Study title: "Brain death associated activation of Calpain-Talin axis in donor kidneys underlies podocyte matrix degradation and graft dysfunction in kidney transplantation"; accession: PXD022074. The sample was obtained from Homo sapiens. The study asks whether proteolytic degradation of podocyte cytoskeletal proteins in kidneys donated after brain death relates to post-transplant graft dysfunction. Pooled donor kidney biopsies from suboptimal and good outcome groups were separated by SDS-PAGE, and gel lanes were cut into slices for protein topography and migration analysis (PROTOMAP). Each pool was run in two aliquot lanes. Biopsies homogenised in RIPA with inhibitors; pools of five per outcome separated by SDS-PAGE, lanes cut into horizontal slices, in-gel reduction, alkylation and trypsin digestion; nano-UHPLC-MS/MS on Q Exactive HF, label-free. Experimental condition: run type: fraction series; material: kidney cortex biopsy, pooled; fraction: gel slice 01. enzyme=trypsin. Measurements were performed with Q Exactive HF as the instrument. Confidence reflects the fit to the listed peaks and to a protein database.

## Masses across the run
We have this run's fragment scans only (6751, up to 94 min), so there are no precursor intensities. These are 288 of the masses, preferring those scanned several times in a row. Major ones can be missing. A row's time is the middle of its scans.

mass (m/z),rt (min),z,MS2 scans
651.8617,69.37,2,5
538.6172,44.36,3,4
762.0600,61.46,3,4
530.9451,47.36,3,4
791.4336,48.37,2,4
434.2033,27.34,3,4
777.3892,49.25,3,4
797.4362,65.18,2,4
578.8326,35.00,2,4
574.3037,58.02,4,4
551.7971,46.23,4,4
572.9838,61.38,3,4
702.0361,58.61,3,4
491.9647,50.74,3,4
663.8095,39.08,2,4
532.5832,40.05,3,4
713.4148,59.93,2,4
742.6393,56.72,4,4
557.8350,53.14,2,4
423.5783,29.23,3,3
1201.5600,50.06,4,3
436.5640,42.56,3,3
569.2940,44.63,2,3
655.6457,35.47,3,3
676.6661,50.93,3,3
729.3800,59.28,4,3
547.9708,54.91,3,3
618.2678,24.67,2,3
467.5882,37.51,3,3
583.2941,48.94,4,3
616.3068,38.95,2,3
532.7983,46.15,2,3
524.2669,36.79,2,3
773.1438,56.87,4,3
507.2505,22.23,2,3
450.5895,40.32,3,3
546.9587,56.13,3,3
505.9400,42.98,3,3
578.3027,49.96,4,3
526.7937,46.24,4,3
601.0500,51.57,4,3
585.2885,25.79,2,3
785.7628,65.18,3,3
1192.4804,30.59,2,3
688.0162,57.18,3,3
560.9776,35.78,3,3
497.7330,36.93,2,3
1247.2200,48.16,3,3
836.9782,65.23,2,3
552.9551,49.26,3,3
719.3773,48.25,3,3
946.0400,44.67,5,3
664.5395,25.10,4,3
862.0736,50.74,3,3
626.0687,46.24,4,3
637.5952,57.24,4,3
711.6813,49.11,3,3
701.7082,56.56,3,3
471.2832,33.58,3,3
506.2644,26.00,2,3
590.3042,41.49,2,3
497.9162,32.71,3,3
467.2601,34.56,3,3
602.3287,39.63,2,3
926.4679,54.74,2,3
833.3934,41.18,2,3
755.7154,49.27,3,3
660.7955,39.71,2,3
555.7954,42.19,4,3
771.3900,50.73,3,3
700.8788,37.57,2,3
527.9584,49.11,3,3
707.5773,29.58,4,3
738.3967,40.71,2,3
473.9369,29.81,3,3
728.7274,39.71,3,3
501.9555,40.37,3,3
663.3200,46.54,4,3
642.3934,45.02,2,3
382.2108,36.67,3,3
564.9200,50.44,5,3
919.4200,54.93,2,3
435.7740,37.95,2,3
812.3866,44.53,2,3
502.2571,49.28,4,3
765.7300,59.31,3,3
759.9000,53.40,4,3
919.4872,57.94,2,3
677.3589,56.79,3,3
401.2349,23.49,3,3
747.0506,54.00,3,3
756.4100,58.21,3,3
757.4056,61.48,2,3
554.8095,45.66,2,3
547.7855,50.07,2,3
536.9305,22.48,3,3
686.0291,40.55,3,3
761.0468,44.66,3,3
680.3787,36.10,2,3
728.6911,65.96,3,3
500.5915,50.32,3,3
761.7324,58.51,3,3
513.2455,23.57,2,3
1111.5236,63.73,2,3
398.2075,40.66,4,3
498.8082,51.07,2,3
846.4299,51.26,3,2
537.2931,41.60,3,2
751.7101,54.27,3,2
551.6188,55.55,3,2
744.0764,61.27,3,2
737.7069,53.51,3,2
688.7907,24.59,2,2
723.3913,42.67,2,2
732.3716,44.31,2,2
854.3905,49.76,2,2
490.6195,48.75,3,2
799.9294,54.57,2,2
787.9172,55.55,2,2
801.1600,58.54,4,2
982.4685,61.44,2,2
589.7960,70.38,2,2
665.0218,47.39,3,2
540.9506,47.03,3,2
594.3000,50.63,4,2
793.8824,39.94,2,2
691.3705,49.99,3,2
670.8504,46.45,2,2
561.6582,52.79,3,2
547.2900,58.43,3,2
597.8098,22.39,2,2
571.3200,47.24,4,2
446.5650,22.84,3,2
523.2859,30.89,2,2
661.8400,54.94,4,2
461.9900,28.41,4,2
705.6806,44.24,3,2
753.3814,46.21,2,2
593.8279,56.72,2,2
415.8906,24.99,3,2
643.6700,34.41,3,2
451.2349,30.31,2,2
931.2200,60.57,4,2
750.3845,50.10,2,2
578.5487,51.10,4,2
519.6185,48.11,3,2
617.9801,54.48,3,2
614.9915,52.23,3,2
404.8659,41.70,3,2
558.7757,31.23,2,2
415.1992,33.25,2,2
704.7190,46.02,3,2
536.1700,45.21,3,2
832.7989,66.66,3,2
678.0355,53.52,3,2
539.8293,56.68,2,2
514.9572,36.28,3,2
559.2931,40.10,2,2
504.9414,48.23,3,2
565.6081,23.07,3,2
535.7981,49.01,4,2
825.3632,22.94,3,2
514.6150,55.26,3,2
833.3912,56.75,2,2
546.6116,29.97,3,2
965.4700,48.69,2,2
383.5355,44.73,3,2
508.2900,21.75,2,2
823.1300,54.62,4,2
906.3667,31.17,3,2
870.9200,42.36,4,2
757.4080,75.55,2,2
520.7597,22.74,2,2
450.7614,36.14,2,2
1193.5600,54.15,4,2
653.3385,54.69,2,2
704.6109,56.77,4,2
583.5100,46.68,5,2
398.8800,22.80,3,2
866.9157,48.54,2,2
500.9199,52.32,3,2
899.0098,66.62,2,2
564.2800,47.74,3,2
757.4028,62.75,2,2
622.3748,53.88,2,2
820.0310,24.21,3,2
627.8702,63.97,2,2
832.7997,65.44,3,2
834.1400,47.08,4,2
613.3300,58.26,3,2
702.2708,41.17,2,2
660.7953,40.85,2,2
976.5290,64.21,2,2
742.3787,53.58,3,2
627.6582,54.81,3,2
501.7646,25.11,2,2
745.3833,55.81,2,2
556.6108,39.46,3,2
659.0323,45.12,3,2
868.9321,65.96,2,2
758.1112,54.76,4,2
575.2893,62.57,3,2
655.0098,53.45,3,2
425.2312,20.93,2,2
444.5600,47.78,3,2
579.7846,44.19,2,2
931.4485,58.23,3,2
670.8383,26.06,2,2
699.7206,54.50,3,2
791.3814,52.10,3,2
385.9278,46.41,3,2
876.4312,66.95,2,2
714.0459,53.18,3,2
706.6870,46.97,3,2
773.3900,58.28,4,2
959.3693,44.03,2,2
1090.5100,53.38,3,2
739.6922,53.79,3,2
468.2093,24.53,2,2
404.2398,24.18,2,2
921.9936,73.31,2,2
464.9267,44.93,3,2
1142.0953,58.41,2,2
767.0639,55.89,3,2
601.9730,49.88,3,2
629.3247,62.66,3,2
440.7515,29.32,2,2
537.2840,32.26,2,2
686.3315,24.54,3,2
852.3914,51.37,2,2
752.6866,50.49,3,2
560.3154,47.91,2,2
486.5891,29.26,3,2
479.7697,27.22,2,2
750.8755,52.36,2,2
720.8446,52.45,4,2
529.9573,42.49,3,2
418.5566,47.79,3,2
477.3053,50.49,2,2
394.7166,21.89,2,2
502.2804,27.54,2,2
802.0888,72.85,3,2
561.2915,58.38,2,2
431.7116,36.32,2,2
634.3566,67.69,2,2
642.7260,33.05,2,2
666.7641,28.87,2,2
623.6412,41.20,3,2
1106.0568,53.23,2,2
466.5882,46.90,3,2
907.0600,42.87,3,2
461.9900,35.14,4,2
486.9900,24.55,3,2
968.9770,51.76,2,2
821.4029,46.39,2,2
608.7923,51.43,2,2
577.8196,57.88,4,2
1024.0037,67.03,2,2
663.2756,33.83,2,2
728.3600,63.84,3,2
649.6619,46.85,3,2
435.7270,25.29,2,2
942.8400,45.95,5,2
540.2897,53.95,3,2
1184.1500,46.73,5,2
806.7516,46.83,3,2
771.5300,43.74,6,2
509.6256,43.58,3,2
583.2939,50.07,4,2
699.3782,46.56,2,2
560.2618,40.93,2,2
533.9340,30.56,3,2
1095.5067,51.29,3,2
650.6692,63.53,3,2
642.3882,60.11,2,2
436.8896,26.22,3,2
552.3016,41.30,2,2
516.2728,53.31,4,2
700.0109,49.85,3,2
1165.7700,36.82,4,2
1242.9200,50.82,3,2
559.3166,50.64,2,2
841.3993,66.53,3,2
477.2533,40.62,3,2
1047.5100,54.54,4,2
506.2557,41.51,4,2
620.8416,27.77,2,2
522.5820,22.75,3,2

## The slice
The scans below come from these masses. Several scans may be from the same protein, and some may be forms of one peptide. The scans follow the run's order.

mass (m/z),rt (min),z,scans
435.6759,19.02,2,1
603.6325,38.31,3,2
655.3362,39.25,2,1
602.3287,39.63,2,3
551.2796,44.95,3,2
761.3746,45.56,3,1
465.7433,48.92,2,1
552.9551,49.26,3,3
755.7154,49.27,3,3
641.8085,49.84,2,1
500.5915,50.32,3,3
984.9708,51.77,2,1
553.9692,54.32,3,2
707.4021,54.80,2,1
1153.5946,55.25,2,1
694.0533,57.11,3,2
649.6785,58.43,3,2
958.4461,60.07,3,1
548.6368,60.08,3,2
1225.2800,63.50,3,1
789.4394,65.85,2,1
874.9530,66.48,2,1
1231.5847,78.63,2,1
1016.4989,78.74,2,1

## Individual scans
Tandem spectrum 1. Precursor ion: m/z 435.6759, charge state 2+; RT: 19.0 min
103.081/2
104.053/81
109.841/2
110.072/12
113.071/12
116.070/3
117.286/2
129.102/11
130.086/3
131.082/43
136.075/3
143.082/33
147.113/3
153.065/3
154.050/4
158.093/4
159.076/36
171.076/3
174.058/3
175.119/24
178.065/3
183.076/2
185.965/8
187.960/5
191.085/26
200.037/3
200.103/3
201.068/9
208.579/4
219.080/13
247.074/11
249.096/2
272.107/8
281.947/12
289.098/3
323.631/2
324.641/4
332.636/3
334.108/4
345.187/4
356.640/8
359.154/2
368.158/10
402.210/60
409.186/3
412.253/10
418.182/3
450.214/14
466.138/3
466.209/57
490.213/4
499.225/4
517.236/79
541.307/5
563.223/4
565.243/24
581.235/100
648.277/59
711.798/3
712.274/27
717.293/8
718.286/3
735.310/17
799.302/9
Fragment matches: 175.12 [y(1)+ +R], 409.19 [y(3)+ +SM(ox)], 466.21 [y(4)+ +G], 581.24 [y(5)+ +D], 712.27 [y(6)+ +M], 356.64 [y(6)++], 799.30 [y(7)+ +S], 159.08 [b(2)+ +AS], 158.09 [y(1)-NH3+], 345.19 [y(3)-CH4SO+], 402.21 [y(4)-CH4SO+], 517.24 [y(5)-CH4SO+], 563.22 [y(5)-H2O+], 648.28 [y(6)-CH4SO+], 324.64 [y(6)-CH4SO++], 735.31 [y(7)-CH4SO+], 272.11 [b(3)-H2O+], 131.08 [a(2)+], 191.09 [internal SM-CO], 201.07 [internal SM-H2O], 219.08 [internal SM], 247.07 [internal MD], 334.11 [internal SMD], 104.05 [imm. M]
Best match: ASMDGSM(ox)R
Certainty: 99%

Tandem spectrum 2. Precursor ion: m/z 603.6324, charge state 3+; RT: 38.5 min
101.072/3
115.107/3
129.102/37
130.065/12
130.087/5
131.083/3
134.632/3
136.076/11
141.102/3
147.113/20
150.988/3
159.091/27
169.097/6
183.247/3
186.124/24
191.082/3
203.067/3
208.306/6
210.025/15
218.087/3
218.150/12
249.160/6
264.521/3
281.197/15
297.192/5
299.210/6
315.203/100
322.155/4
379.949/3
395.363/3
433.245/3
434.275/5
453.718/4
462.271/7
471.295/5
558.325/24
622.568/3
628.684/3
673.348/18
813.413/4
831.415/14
Fragment matches: 147.11 [y(1)+ +K], 218.15 [y(2)+ +A], 315.20 [y(3)+ +P], 471.30 [y(5)+ +GV], 558.33 [y(6)+ +S], 673.35 [y(7)+ +D], 831.42 [y(9)+ +GT], 186.12 [b(2)+ +GK], 299.21 [b(3)+ +L], 462.27 [b(4)+ +Y], 129.10 [y(1)-H2O+], 130.09 [y(1)-NH3+], 297.19 [y(3)-H2O+], 813.41 [y(9)-H2O+], 169.10 [b(2)-NH3+], 281.20 [b(3)-H2O+], 141.10 [b(3)-H2O++], 434.28 [a(4)+], 203.07 [internal SD], 101.07 [imm. Q], 136.08 [imm. Y], 159.09 [imm. W]
Best match: GKLYWSDQGTDSGVPAK
Certainty: 99%

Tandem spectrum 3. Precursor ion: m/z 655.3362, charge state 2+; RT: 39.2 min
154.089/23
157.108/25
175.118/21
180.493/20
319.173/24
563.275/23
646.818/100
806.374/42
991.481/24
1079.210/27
Fragment matches: 175.12 [y(1)+ +R], 319.17 [y(3)+ +SG], 806.37 [y(7)+], 991.48 [b(8)+], 157.11 [y(1)-H2O+], 646.82 [precursor-NH3++]
Best match: RAYIPNFESGR
Certainty: 90%

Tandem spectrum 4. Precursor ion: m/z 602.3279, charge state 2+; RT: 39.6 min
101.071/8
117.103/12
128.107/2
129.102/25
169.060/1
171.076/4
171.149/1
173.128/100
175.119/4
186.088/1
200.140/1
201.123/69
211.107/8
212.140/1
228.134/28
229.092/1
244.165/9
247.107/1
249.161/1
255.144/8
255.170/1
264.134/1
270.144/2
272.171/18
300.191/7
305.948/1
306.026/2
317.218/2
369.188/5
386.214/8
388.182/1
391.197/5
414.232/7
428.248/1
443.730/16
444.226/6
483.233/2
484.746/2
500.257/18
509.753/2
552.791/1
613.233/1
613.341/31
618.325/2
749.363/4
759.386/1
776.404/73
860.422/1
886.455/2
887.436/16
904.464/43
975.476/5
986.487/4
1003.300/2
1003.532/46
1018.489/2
Fragment matches: 175.12 [y(1)+ +R], 272.17 [y(2)+ +P], 386.21 [y(3)+ +N], 500.26 [y(4)+ +N], 613.34 [y(5)+ +L], 776.40 [y(6)+ +Y], 904.46 [y(7)+ +Q], 1003.53 [y(8)+ +V], 201.12 [b(2)+ +TV], 300.19 [b(3)+ +V], 428.25 [b(4)+ +Q], 255.14 [y(2)-NH3+], 369.19 [y(3)-NH3+], 483.23 [y(4)-NH3+], 887.44 [y(7)-NH3+], 444.23 [y(7)-NH3++], 173.13 [a(2)+], 200.14 [internal VQ-CO], 228.13 [internal VQ], 229.09 [internal NN], 391.20 [internal VQY], 101.07 [imm. Q]
Best match: TVVQYLNNPR
Certainty: 99%

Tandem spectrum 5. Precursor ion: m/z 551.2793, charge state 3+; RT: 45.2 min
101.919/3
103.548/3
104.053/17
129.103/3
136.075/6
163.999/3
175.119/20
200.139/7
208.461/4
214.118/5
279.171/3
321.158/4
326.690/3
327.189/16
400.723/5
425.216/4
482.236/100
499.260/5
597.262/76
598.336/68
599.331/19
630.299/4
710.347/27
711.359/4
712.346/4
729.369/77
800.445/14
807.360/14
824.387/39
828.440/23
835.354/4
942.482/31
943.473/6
Fragment matches: 175.12 [y(1)+ +R], 425.22 [y(3)+ +SY], 482.24 [y(4)+ +G], 597.26 [y(5)+ +D], 710.35 [y(6)+ +L], 824.39 [y(7)+ +N], 214.12 [b(2)+ +VN], 598.34 [b(5)+ +RID], 729.37 [b(6)+ +M], 828.44 [b(7)+ +V], 942.48 [b(8)+ +N], 321.16 [y(2)-NH3+], 807.36 [y(7)-NH3+], 711.36 [b(6)-H2O+], 712.35 [b(6)-NH3+], 800.45 [a(7)+], 499.26 [internal NRID], 104.05 [imm. M], 136.08 [imm. Y]
Best match: VNRIDMVNLDGSYR
Certainty: 99%

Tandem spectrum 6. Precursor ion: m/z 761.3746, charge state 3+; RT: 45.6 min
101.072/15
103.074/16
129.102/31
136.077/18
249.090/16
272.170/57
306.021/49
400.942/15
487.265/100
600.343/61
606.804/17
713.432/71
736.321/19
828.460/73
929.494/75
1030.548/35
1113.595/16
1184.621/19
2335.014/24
Fragment matches: 272.17 [y(2)+ +PR], 487.27 [y(4)+ +SQ], 600.34 [y(5)+ +L], 713.43 [y(6)+ +L], 828.46 [y(7)+ +N(deam)], 929.49 [y(8)+ +T], 1030.55 [y(9)+ +T], 736.32 [b(7)+], 1184.62 [y(11)-CH4SO+], 249.09 [internal M(ox)T], 101.07 [imm. Q], 136.08 [imm. Y]
Best match: ANKYDGSGQIAM(ox)TTN(deam)LLSQPR
Certainty: 90%

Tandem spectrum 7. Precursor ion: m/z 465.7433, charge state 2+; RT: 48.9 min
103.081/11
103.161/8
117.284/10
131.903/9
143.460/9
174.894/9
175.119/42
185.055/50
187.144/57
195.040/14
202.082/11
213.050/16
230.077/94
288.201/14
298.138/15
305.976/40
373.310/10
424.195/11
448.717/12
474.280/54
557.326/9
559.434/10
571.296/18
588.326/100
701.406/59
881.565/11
Fragment matches: 175.12 [y(1)+ +R], 288.20 [y(2)+ +L], 474.28 [y(3)+ +W], 588.33 [y(4)+ +N], 701.41 [y(5)+ +I], 230.08 [b(2)+ +DN], 571.30 [y(4)-NH3+], 213.05 [b(2)-NH3+], 202.08 [a(2)+]
Best match: DNINWLR
Certainty: 99%

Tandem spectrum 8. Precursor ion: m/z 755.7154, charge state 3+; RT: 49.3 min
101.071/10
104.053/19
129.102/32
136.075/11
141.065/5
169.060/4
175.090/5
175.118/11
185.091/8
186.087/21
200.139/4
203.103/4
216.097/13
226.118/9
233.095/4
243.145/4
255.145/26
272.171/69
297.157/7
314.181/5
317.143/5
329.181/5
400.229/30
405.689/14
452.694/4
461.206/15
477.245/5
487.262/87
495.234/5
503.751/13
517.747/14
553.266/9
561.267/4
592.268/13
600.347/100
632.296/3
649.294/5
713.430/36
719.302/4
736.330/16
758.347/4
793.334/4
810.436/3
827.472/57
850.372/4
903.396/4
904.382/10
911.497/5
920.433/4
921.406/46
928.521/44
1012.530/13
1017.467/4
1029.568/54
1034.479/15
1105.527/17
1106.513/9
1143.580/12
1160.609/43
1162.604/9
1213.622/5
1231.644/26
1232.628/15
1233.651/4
Against scan 6, the neutral mass is about 16.98 Da lighter. The peaks in common include that scan's b(7)+, y(2)+, y(4)+, y(5)+ and y(6)+.
Fragment matches: 175.12 [y(1)+ +R], 272.17 [y(2)+ +P], 400.23 [y(3)+ +Q], 487.26 [y(4)+ +S], 600.35 [y(5)+ +L], 713.43 [y(6)+ +L], 827.47 [y(7)+ +N], 928.52 [y(8)+ +T], 1029.57 [y(9)+ +T], 1160.61 [y(10)+ +M], 1231.64 [y(11)+ +A], 186.09 [b(2)+ +AN], 314.18 [b(3)+ +K], 477.25 [b(4)+ +Y], 592.27 [b(5)+ +D], 649.29 [b(6)+ +G], 736.33 [b(7)+ +S], 921.41 [b(9)+ +GQ], 461.21 [b(9)++], 1034.48 [b(10)+ +I], 517.75 [b(10)++], 1105.53 [b(11)+ +A], 553.27 [b(11)++], 255.15 [y(2)-NH3+], 911.50 [y(8)-NH3+], 1143.58 [y(10)-NH3+], 169.06 [b(2)-NH3+], 297.16 [b(3)-NH3+], 719.30 [b(7)-NH3+], 903.40 [b(9)-H2O+], 904.38 [b(9)-NH3+], 452.69 [b(9)-NH3++], 1017.47 [b(10)-NH3+], 185.09 [internal TT-H2O], 203.10 [internal TT], 216.10 [internal TN], 226.12 [internal QP], 233.10 [internal MT], 243.15 [internal NK], 317.14 [internal TTN], 329.18 [internal TNL], 101.07 [imm. Q], 104.05 [imm. M], 136.08 [imm. Y]
Best match: ANKYDGSGQIAMTTNLLSQPR
Certainty: 99%

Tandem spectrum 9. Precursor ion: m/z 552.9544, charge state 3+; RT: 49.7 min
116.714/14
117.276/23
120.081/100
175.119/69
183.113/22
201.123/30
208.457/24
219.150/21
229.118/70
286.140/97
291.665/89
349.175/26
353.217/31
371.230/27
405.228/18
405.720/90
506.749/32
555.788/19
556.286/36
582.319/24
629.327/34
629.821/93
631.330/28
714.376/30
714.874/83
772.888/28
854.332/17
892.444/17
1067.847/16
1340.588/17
Fragment matches: 175.12 [y(1)+ +R], 582.32 [y(5)+], 291.67 [y(5)++], 349.18 [y(6)++ +N(deam)], 405.72 [y(7)++ +L], 506.75 [y(9)++ +SD], 556.29 [y(10)++ +V], 629.82 [y(11)++ +F], 714.87 [y(13)++ +GL], 229.12 [b(2)+ +LD], 286.14 [b(3)+ +G], 714.38 [b(7)-H2O+], 201.12 [a(2)+], 120.08 [imm. F]
Best match: LDGLFVSDLN(deam)GGHRR
Certainty: 99%

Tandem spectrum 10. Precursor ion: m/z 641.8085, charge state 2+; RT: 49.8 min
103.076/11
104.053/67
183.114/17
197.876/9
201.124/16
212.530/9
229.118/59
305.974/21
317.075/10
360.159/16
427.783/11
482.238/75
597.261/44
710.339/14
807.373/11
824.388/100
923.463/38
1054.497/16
Against scan 5, this peptide measures about 369.21 Da lighter. Shared peaks include that scan's y(4)+, y(5)+, y(6)+ and y(7)+. Shifted by that mass: scan 5's b(5)+ to 229.12 (b(2)+ here), b(6)+ to 360.16 (b(3)+ here).
Fragment matches: 482.24 [y(4)+], 597.26 [y(5)+ +D], 710.34 [y(6)+ +L], 824.39 [y(7)+ +N], 923.46 [y(8)+ +V], 1054.50 [y(9)+ +M], 229.12 [b(2)+ +ID], 360.16 [b(3)+ +M], 807.37 [y(7)-NH3+], 201.12 [a(2)+], 104.05 [imm. M]
Best match: IDMVNLDGSYR
Certainty: 99%

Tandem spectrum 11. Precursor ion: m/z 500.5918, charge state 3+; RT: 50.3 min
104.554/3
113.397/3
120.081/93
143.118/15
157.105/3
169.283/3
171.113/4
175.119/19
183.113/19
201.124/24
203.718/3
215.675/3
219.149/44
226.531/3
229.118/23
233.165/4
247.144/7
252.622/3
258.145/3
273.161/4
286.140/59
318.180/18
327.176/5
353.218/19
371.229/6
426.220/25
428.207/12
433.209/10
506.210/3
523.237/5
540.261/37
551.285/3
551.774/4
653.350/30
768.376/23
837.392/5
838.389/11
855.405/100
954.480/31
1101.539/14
Against scan 9, this peptide measures about 157.09 Da lighter. Recurring here: scan 9's b(2)+, b(3)+ and y(1)+. Moved by the same mass, divided by the ion's charge: scan 9's y(7)++ to 327.18 (y(6)++ here), y(9)++ to 428.21 (y(8)++ here), y(11)++ to 551.29 (y(10)++ here).
Fragment matches: 175.12 [y(1)+ +R], 426.22 [y(4)+ +GGH], 540.26 [y(5)+ +N], 653.35 [y(6)+ +L], 327.18 [y(6)++], 768.38 [y(7)+ +D], 855.41 [y(8)+ +S], 428.21 [y(8)++], 954.48 [y(9)+ +V], 1101.54 [y(10)+ +F], 551.29 [y(10)++], 229.12 [b(2)+ +LD], 286.14 [b(3)+ +G], 523.24 [y(5)-NH3+], 837.39 [y(8)-H2O+], 838.39 [y(8)-NH3+], 201.12 [a(2)+], 258.15 [a(3)+], 143.12 [internal GL-CO], 171.11 [internal GL], 219.15 [internal FV-CO], 247.14 [internal FV], 318.18 [internal GLF], 433.21 [internal DGLF], 120.08 [imm. F]
Best match: LDGLFVSDLNGGHR
Certainty: 99%

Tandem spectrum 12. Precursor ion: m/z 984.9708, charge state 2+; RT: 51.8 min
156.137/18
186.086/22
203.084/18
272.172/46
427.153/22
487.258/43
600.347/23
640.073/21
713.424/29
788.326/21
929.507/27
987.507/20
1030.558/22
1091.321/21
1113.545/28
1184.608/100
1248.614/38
Against scan 6, this peptide measures about 313.17 Da lighter. Shared peaks include scan 6's y(2)+, y(4)+, y(5)+, y(6)+, y(8)+ and y(9)+.
Fragment matches: 272.17 [y(2)+ +PR], 487.26 [y(4)+ +SQ], 600.35 [y(5)+ +L], 713.42 [y(6)+ +L], 929.51 [y(8)+ +TN(deam)], 1030.56 [y(9)+ +T], 1248.61 [y(11)+ +AM(ox)], 186.09 [internal GQ]
Best match: YDGSGQIAM(ox)TTN(deam)LLSQPR
Certainty: 90%

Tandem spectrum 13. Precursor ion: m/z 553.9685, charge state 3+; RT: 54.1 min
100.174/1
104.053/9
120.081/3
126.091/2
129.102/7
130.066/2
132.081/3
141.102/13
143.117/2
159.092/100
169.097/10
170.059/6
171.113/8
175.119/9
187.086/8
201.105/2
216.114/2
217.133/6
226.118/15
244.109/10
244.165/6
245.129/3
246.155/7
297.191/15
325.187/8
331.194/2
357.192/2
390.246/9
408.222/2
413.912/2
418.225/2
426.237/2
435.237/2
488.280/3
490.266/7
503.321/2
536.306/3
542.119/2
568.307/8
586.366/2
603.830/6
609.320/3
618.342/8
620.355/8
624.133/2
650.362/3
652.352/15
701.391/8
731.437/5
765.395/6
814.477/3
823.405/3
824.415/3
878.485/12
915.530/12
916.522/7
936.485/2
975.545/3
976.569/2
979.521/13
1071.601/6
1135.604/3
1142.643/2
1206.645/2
Fragment matches: 175.12 [y(1)+ +R], 390.25 [y(3)+ +SK], 503.32 [y(4)+ +I], 650.36 [y(5)+ +M(ox)], 765.40 [y(6)+ +D], 878.49 [y(7)+ +L], 979.52 [y(8)+ +T], 490.27 [y(8)++], 1135.60 [y(10)+ +GV], 568.31 [y(10)++], 1206.65 [y(11)+ +A], 603.83 [y(11)++], 652.35 [y(12)++ +P], 435.24 [y(12)+++], 171.11 [b(2)+ +LG], 357.19 [b(3)+ +W], 586.37 [y(5)-CH4SO+], 701.39 [y(6)-CH4SO+], 814.48 [y(7)-CH4SO+], 536.31 [y(10)-CH4SO++], 1142.64 [y(11)-CH4SO+], 620.36 [y(12)-CH4SO++], 143.12 [a(2)+], 141.10 [internal PA-CO], 169.10 [internal PA], 216.11 [internal GW-CO], 226.12 [internal PAG], 244.11 [internal GW], 325.19 [internal PAGV], 104.05 [imm. M], 159.09 [imm. W]
Best match: LGWPAGVTLDM(ox)ISKR
Certainty: 99%

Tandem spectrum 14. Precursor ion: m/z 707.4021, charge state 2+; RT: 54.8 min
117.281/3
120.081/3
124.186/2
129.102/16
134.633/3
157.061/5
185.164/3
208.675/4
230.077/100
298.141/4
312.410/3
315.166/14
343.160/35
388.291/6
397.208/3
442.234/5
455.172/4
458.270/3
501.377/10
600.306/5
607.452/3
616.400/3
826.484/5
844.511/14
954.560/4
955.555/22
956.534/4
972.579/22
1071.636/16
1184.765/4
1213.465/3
Fragment matches: 388.29 [y(3)+ +KLK], 501.38 [y(4)+ +L], 616.40 [y(5)+ +D], 844.51 [y(7)+ +EV], 972.58 [y(8)+ +Q], 1071.64 [y(9)+ +V], 230.08 [b(2)+ +N(deam)N], 343.16 [b(3)+ +L], 442.23 [b(4)+ +V], 129.10 [y(1)-H2O+], 954.56 [y(8)-H2O+], 955.56 [y(8)-NH3+], 315.17 [a(3)+]
Best match: N(deam)NLVQEVDLKLK
Certainty: 55%
Could also be: NN(deam)LVQEVDLKLK (confidence 40%)

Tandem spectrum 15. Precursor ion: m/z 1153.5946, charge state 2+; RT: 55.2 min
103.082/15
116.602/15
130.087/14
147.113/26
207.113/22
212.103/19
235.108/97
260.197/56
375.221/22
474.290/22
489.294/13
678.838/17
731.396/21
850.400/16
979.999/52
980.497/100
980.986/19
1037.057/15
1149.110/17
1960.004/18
Fragment matches: 147.11 [y(1)+ +K], 260.20 [y(2)+ +L], 375.22 [y(3)+ +D], 474.29 [y(4)+ +V], 731.40 [y(6)+ +QE], 980.00 [y(17)++], 235.11 [b(2)+ +AY], 130.09 [y(1)-NH3+], 207.11 [a(2)+], 212.10 [internal PN], 980.50 [y(17)++ isotope]
Best match: AYIPNFESGRNNLVQEVDLK
Certainty: 90%

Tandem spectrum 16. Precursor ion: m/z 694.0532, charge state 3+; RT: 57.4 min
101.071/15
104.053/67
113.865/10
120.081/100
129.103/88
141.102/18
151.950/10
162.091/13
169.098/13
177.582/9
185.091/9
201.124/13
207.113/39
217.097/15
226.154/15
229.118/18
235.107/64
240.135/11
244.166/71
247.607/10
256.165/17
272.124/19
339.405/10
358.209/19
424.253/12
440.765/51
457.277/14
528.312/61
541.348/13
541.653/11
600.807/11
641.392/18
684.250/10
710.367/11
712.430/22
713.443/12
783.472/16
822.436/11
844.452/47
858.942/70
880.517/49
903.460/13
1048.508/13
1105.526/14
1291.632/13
Fragment matches: 244.17 [y(2)+ +PK], 358.21 [y(3)+ +N], 457.28 [y(4)+ +V], 528.31 [y(5)+ +A], 641.39 [y(6)+ +I], 712.43 [y(7)+ +A], 783.47 [y(8)+ +A], 880.52 [y(9)+ +P], 440.77 [y(9)++], 541.35 [b(4)+], 844.45 [b(7)+ +STD], 600.81 [b(10)++ +LDQ], 129.10 [y(1)-H2O+], 226.15 [y(2)-H2O+], 240.14 [internal PAA], 256.17 [internal AAI], 424.25 [internal PAAIA], 101.07 [imm. Q]
Best match: KWLISTDLDQPAAIAVNPK
Certainty: 99%

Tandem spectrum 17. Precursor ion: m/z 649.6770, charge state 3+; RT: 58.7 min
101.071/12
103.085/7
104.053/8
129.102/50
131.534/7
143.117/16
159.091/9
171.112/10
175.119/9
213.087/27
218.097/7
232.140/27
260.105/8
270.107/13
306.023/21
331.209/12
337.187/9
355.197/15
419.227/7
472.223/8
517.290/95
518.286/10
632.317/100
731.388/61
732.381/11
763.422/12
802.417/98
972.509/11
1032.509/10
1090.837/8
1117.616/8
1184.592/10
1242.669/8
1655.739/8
Fragment matches: 175.12 [y(1)+ +R], 232.14 [y(2)+ +G], 331.21 [y(3)+ +V], 517.29 [y(4)+ +W], 632.32 [y(5)+ +D], 731.39 [y(6)+ +V], 802.42 [y(7)+ +A], 972.51 [y(9)+ +GI], 1184.59 [y(11)+ +PD], 763.42 [b(6)+], 1032.51 [b(9)+ +PDG], 143.12 [internal GI-CO], 171.11 [internal GI], 213.09 [internal PD], 260.11 [internal MQ], 270.11 [internal PDG], 101.07 [imm. Q], 104.05 [imm. M], 159.09 [imm. W]
Best match: LKYVMQPDGIAVDWVGR
Certainty: 98%

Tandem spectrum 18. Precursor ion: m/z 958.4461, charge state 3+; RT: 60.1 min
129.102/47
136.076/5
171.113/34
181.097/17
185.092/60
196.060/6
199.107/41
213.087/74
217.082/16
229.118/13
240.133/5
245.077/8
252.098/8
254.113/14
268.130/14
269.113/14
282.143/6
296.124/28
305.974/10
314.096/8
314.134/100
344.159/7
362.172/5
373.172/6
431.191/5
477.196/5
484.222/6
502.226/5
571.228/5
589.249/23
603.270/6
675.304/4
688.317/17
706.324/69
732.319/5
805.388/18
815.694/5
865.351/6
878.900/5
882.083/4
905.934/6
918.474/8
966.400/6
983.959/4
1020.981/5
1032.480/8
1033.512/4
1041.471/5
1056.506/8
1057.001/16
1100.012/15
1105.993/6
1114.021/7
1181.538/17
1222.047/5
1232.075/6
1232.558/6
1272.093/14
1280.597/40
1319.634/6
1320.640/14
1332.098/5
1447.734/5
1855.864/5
Fragment matches: 706.32 [y(6)+], 805.39 [y(7)+ +V], 918.47 [y(8)+ +L], 1319.63 [y(12)+], 1447.73 [y(13)+ +K], 905.93 [y(16)++ +DTF], 1020.98 [y(18)++ +TE], 1056.51 [y(19)++ +A], 1100.01 [y(20)++ +S], 1181.54 [y(21)++ +Y], 1232.08 [y(22)++ +T], 1280.60 [y(23)++ +P], 213.09 [b(2)+ +DP], 314.13 [b(3)+ +T], 675.30 [b(6)+ +PTY], 229.12 [y(2)-H2O+], 688.32 [y(6)-H2O+], 1272.09 [y(23)-NH3++], 296.12 [b(3)-H2O+], 185.09 [a(2)+], 171.11 [internal PT-CO], 181.10 [internal PT-H2O], 199.11 [internal PT], 217.08 [internal DT], 245.08 [internal ED], 344.16 [internal PTY-H2O], 362.17 [internal PTY], 373.17 [internal KED], 136.08 [imm. Y], 1057.00 [y(19)++ isotope]
Best match: DPTPTYSATEDTFKDTANLVKEDSEV
Certainty: 99%

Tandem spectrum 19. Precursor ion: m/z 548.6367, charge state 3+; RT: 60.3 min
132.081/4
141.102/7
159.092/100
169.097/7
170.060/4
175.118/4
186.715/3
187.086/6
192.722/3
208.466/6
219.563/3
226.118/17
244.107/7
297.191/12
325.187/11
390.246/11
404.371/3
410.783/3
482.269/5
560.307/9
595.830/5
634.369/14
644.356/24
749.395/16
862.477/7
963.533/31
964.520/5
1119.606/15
Relative to scan 13, this peptide measures about 16.00 Da lighter. Shared peaks include scan 13's y(1)+ and y(3)+. Moved by the same mass, divided by the ion's charge: scan 13's y(5)+ to 634.37, y(6)+ to 749.40, y(7)+ to 862.48, y(8)+ to 963.53, y(8)++ to 482.27.
Fragment matches: 175.12 [y(1)+ +R], 390.25 [y(3)+ +SK], 634.37 [y(5)+ +MI], 749.40 [y(6)+ +D], 862.48 [y(7)+ +L], 963.53 [y(8)+ +T], 482.27 [y(8)++], 1119.61 [y(10)+ +GV], 560.31 [y(10)++], 595.83 [y(11)++ +A], 644.36 [y(12)++ +P], 141.10 [internal PA-CO], 169.10 [internal PA], 226.12 [internal PAG], 244.11 [internal GW], 325.19 [internal PAGV], 159.09 [imm. W]
Best match: LGWPAGVTLDMISKR
Certainty: 99%

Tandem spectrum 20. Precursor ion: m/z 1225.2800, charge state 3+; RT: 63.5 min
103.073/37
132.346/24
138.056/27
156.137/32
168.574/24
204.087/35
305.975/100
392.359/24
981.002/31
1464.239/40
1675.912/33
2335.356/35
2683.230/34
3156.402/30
Fragment matches: 1675.91 [y(15)+], 981.00 [y(18)++ +PTS], 1464.24 [y(27)++]
Best match: NYGSPINPSEIVPETNPTSPAADGTQVTKWNLFK isolated at M+1
Certainty: 55%

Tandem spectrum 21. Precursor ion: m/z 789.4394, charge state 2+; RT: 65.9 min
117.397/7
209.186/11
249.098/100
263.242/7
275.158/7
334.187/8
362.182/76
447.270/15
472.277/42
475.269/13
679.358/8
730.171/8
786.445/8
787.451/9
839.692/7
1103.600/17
Fragment matches: 472.28 [y(4)+], 786.45 [y(7)+ +SLN], 1103.60 [y(10)+ +FGI], 249.10 [b(2)+ +(pyro)-QH], 362.18 [b(3)+ +I], 475.27 [b(4)+ +I], 679.36 [b(6)+ +FG], 334.19 [a(3)+], 447.27 [a(4)+]
Best match: (pyro)-QHIIFGISLNPEVK
Certainty: 90%

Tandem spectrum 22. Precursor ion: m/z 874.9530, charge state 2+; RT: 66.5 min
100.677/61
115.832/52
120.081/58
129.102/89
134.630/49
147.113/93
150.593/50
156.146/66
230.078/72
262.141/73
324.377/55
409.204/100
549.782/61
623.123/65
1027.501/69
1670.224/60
Fragment matches: 147.11 [y(1)+ +K], 262.14 [y(2)+ +D], 409.20 [y(3)+ +F], 230.08 [b(2)+ +DN], 1027.50 [b(8)+], 129.10 [y(1)-H2O+], 120.08 [imm. F]
Best match: DNINWLRDVTIFDK
Certainty: 90%

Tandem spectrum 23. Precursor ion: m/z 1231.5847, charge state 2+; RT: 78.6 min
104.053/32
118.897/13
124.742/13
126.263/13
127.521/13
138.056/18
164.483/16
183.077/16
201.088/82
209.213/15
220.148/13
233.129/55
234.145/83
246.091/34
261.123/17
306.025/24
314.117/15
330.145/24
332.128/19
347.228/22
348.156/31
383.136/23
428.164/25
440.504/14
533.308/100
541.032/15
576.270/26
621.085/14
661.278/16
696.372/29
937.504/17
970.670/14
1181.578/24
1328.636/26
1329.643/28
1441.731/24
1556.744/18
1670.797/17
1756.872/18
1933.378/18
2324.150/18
Fragment matches: 234.15 [y(2)+ +SK], 347.23 [y(3)+ +I], 533.31 [y(4)+ +W], 696.37 [y(5)+ +Y], 937.50 [y(7)+ +QL], 1181.58 [y(9)+ +ED], 1328.64 [y(10)+ +F], 1441.73 [y(11)+ +I], 1556.74 [y(12)+ +D], 1756.87 [y(14)+ +SL], 201.09 [b(2)+ +EA], 332.13 [b(3)+ +M], 183.08 [b(2)-H2O+], 314.12 [b(3)-H2O+], 428.16 [b(4)-H2O+], 233.13 [internal PY-CO], 246.09 [internal MN], 261.12 [internal PY], 330.15 [internal PYS-H2O], 348.16 [internal PYS], 104.05 [imm. M], 1329.64 [y(10)+ isotope]
Best match: EAMNPYSLDIFEDQLYWISK
Certainty: 99%

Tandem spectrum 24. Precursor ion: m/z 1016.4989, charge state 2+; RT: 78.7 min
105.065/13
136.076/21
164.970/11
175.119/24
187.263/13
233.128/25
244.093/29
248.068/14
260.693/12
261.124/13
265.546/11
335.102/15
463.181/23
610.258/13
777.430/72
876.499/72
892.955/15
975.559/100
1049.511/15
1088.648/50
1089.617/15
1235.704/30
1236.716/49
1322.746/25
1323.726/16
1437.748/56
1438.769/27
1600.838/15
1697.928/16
Fragment matches: 175.12 [y(1)+ +R], 777.43 [y(7)+], 876.50 [y(8)+ +V], 975.56 [y(9)+ +V], 1088.65 [y(10)+ +I], 1235.70 [y(11)+ +F], 1322.75 [y(12)+ +S], 1437.75 [y(13)+ +N(deam)], 1600.84 [y(14)+ +Y], 892.96 [y(16)++ +SP], 248.07 [b(2)+ +SC(cam)], 335.10 [b(3)+ +S], 233.13 [internal PY-CO], 261.12 [internal PY], 463.18 [internal SPYN(deam)], 136.08 [imm. Y]
Best match: SC(cam)SPYN(deam)SFIVVSMLSAIR
Certainty: 95%

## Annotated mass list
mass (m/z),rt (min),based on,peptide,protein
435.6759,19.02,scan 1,ASMDGSM(ox)R,LRP2
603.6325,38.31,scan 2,GKLYWSDQGTDSGVPAK,LRP2
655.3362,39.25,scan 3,RAYIPNFESGR,LRP2
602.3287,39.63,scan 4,TVVQYLNNPR,LRP2
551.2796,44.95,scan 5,VNRIDMVNLDGSYR,LRP2
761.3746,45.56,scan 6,ANKYDGSGQIAM(ox)TTN(deam)LLSQPR,LRP2
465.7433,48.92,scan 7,DNINWLR,LRP2
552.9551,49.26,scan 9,LDGLFVSDLN(deam)GGHRR,LRP2
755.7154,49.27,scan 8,ANKYDGSGQIAMTTNLLSQPR,LRP2
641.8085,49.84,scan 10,IDMVNLDGSYR,LRP2
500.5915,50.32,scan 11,LDGLFVSDLNGGHR,LRP2
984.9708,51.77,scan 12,YDGSGQIAM(ox)TTN(deam)LLSQPR,LRP2
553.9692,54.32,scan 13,LGWPAGVTLDM(ox)ISKR,LRP2
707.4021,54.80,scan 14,N(deam)NLVQEVDLKLK (site uncertain),LRP2
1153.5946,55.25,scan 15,AYIPNFESGRNNLVQEVDLK,LRP2
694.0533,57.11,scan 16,KWLISTDLDQPAAIAVNPK,LRP2
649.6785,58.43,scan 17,LKYVMQPDGIAVDWVGR,LRP2
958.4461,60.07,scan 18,DPTPTYSATEDTFKDTANLVKEDSEV,LRP2
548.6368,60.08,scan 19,LGWPAGVTLDMISKR,LRP2
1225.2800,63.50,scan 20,NYGSPINPSEIVPETNPTSPAADGTQVTKWNLFK isolated at M+1 (uncertain),"LRP2, if the peptide is right"
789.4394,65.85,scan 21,(pyro)-QHIIFGISLNPEVK,LRP2
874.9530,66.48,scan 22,DNINWLRDVTIFDK,LRP2
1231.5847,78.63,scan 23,EAMNPYSLDIFEDQLYWISK,LRP2
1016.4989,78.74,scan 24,SC(cam)SPYN(deam)SFIVVSMLSAIR,LRP2

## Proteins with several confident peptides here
- Scans 1, 2, 3, 4, 5, 6, 7, 8, 9, 10, 11, 12, 13, 14, 15, 16, 17, 18, 19, 21, 22, 23 and 24: 21 peptides of Low-density lipoprotein receptor-related protein 2 (LRP2, P98164). These scans cover residues 488-501, 556-570, 820-829, 1582-1589, 1753-1766, 1883-1899, 2057-2074, 2318-2331, 2618-2638, 3291-3305, 4117-4154, 4177-4195, 4270-4289 and 4630-4655 of its 4655 residues. Scan 20 may belong here too.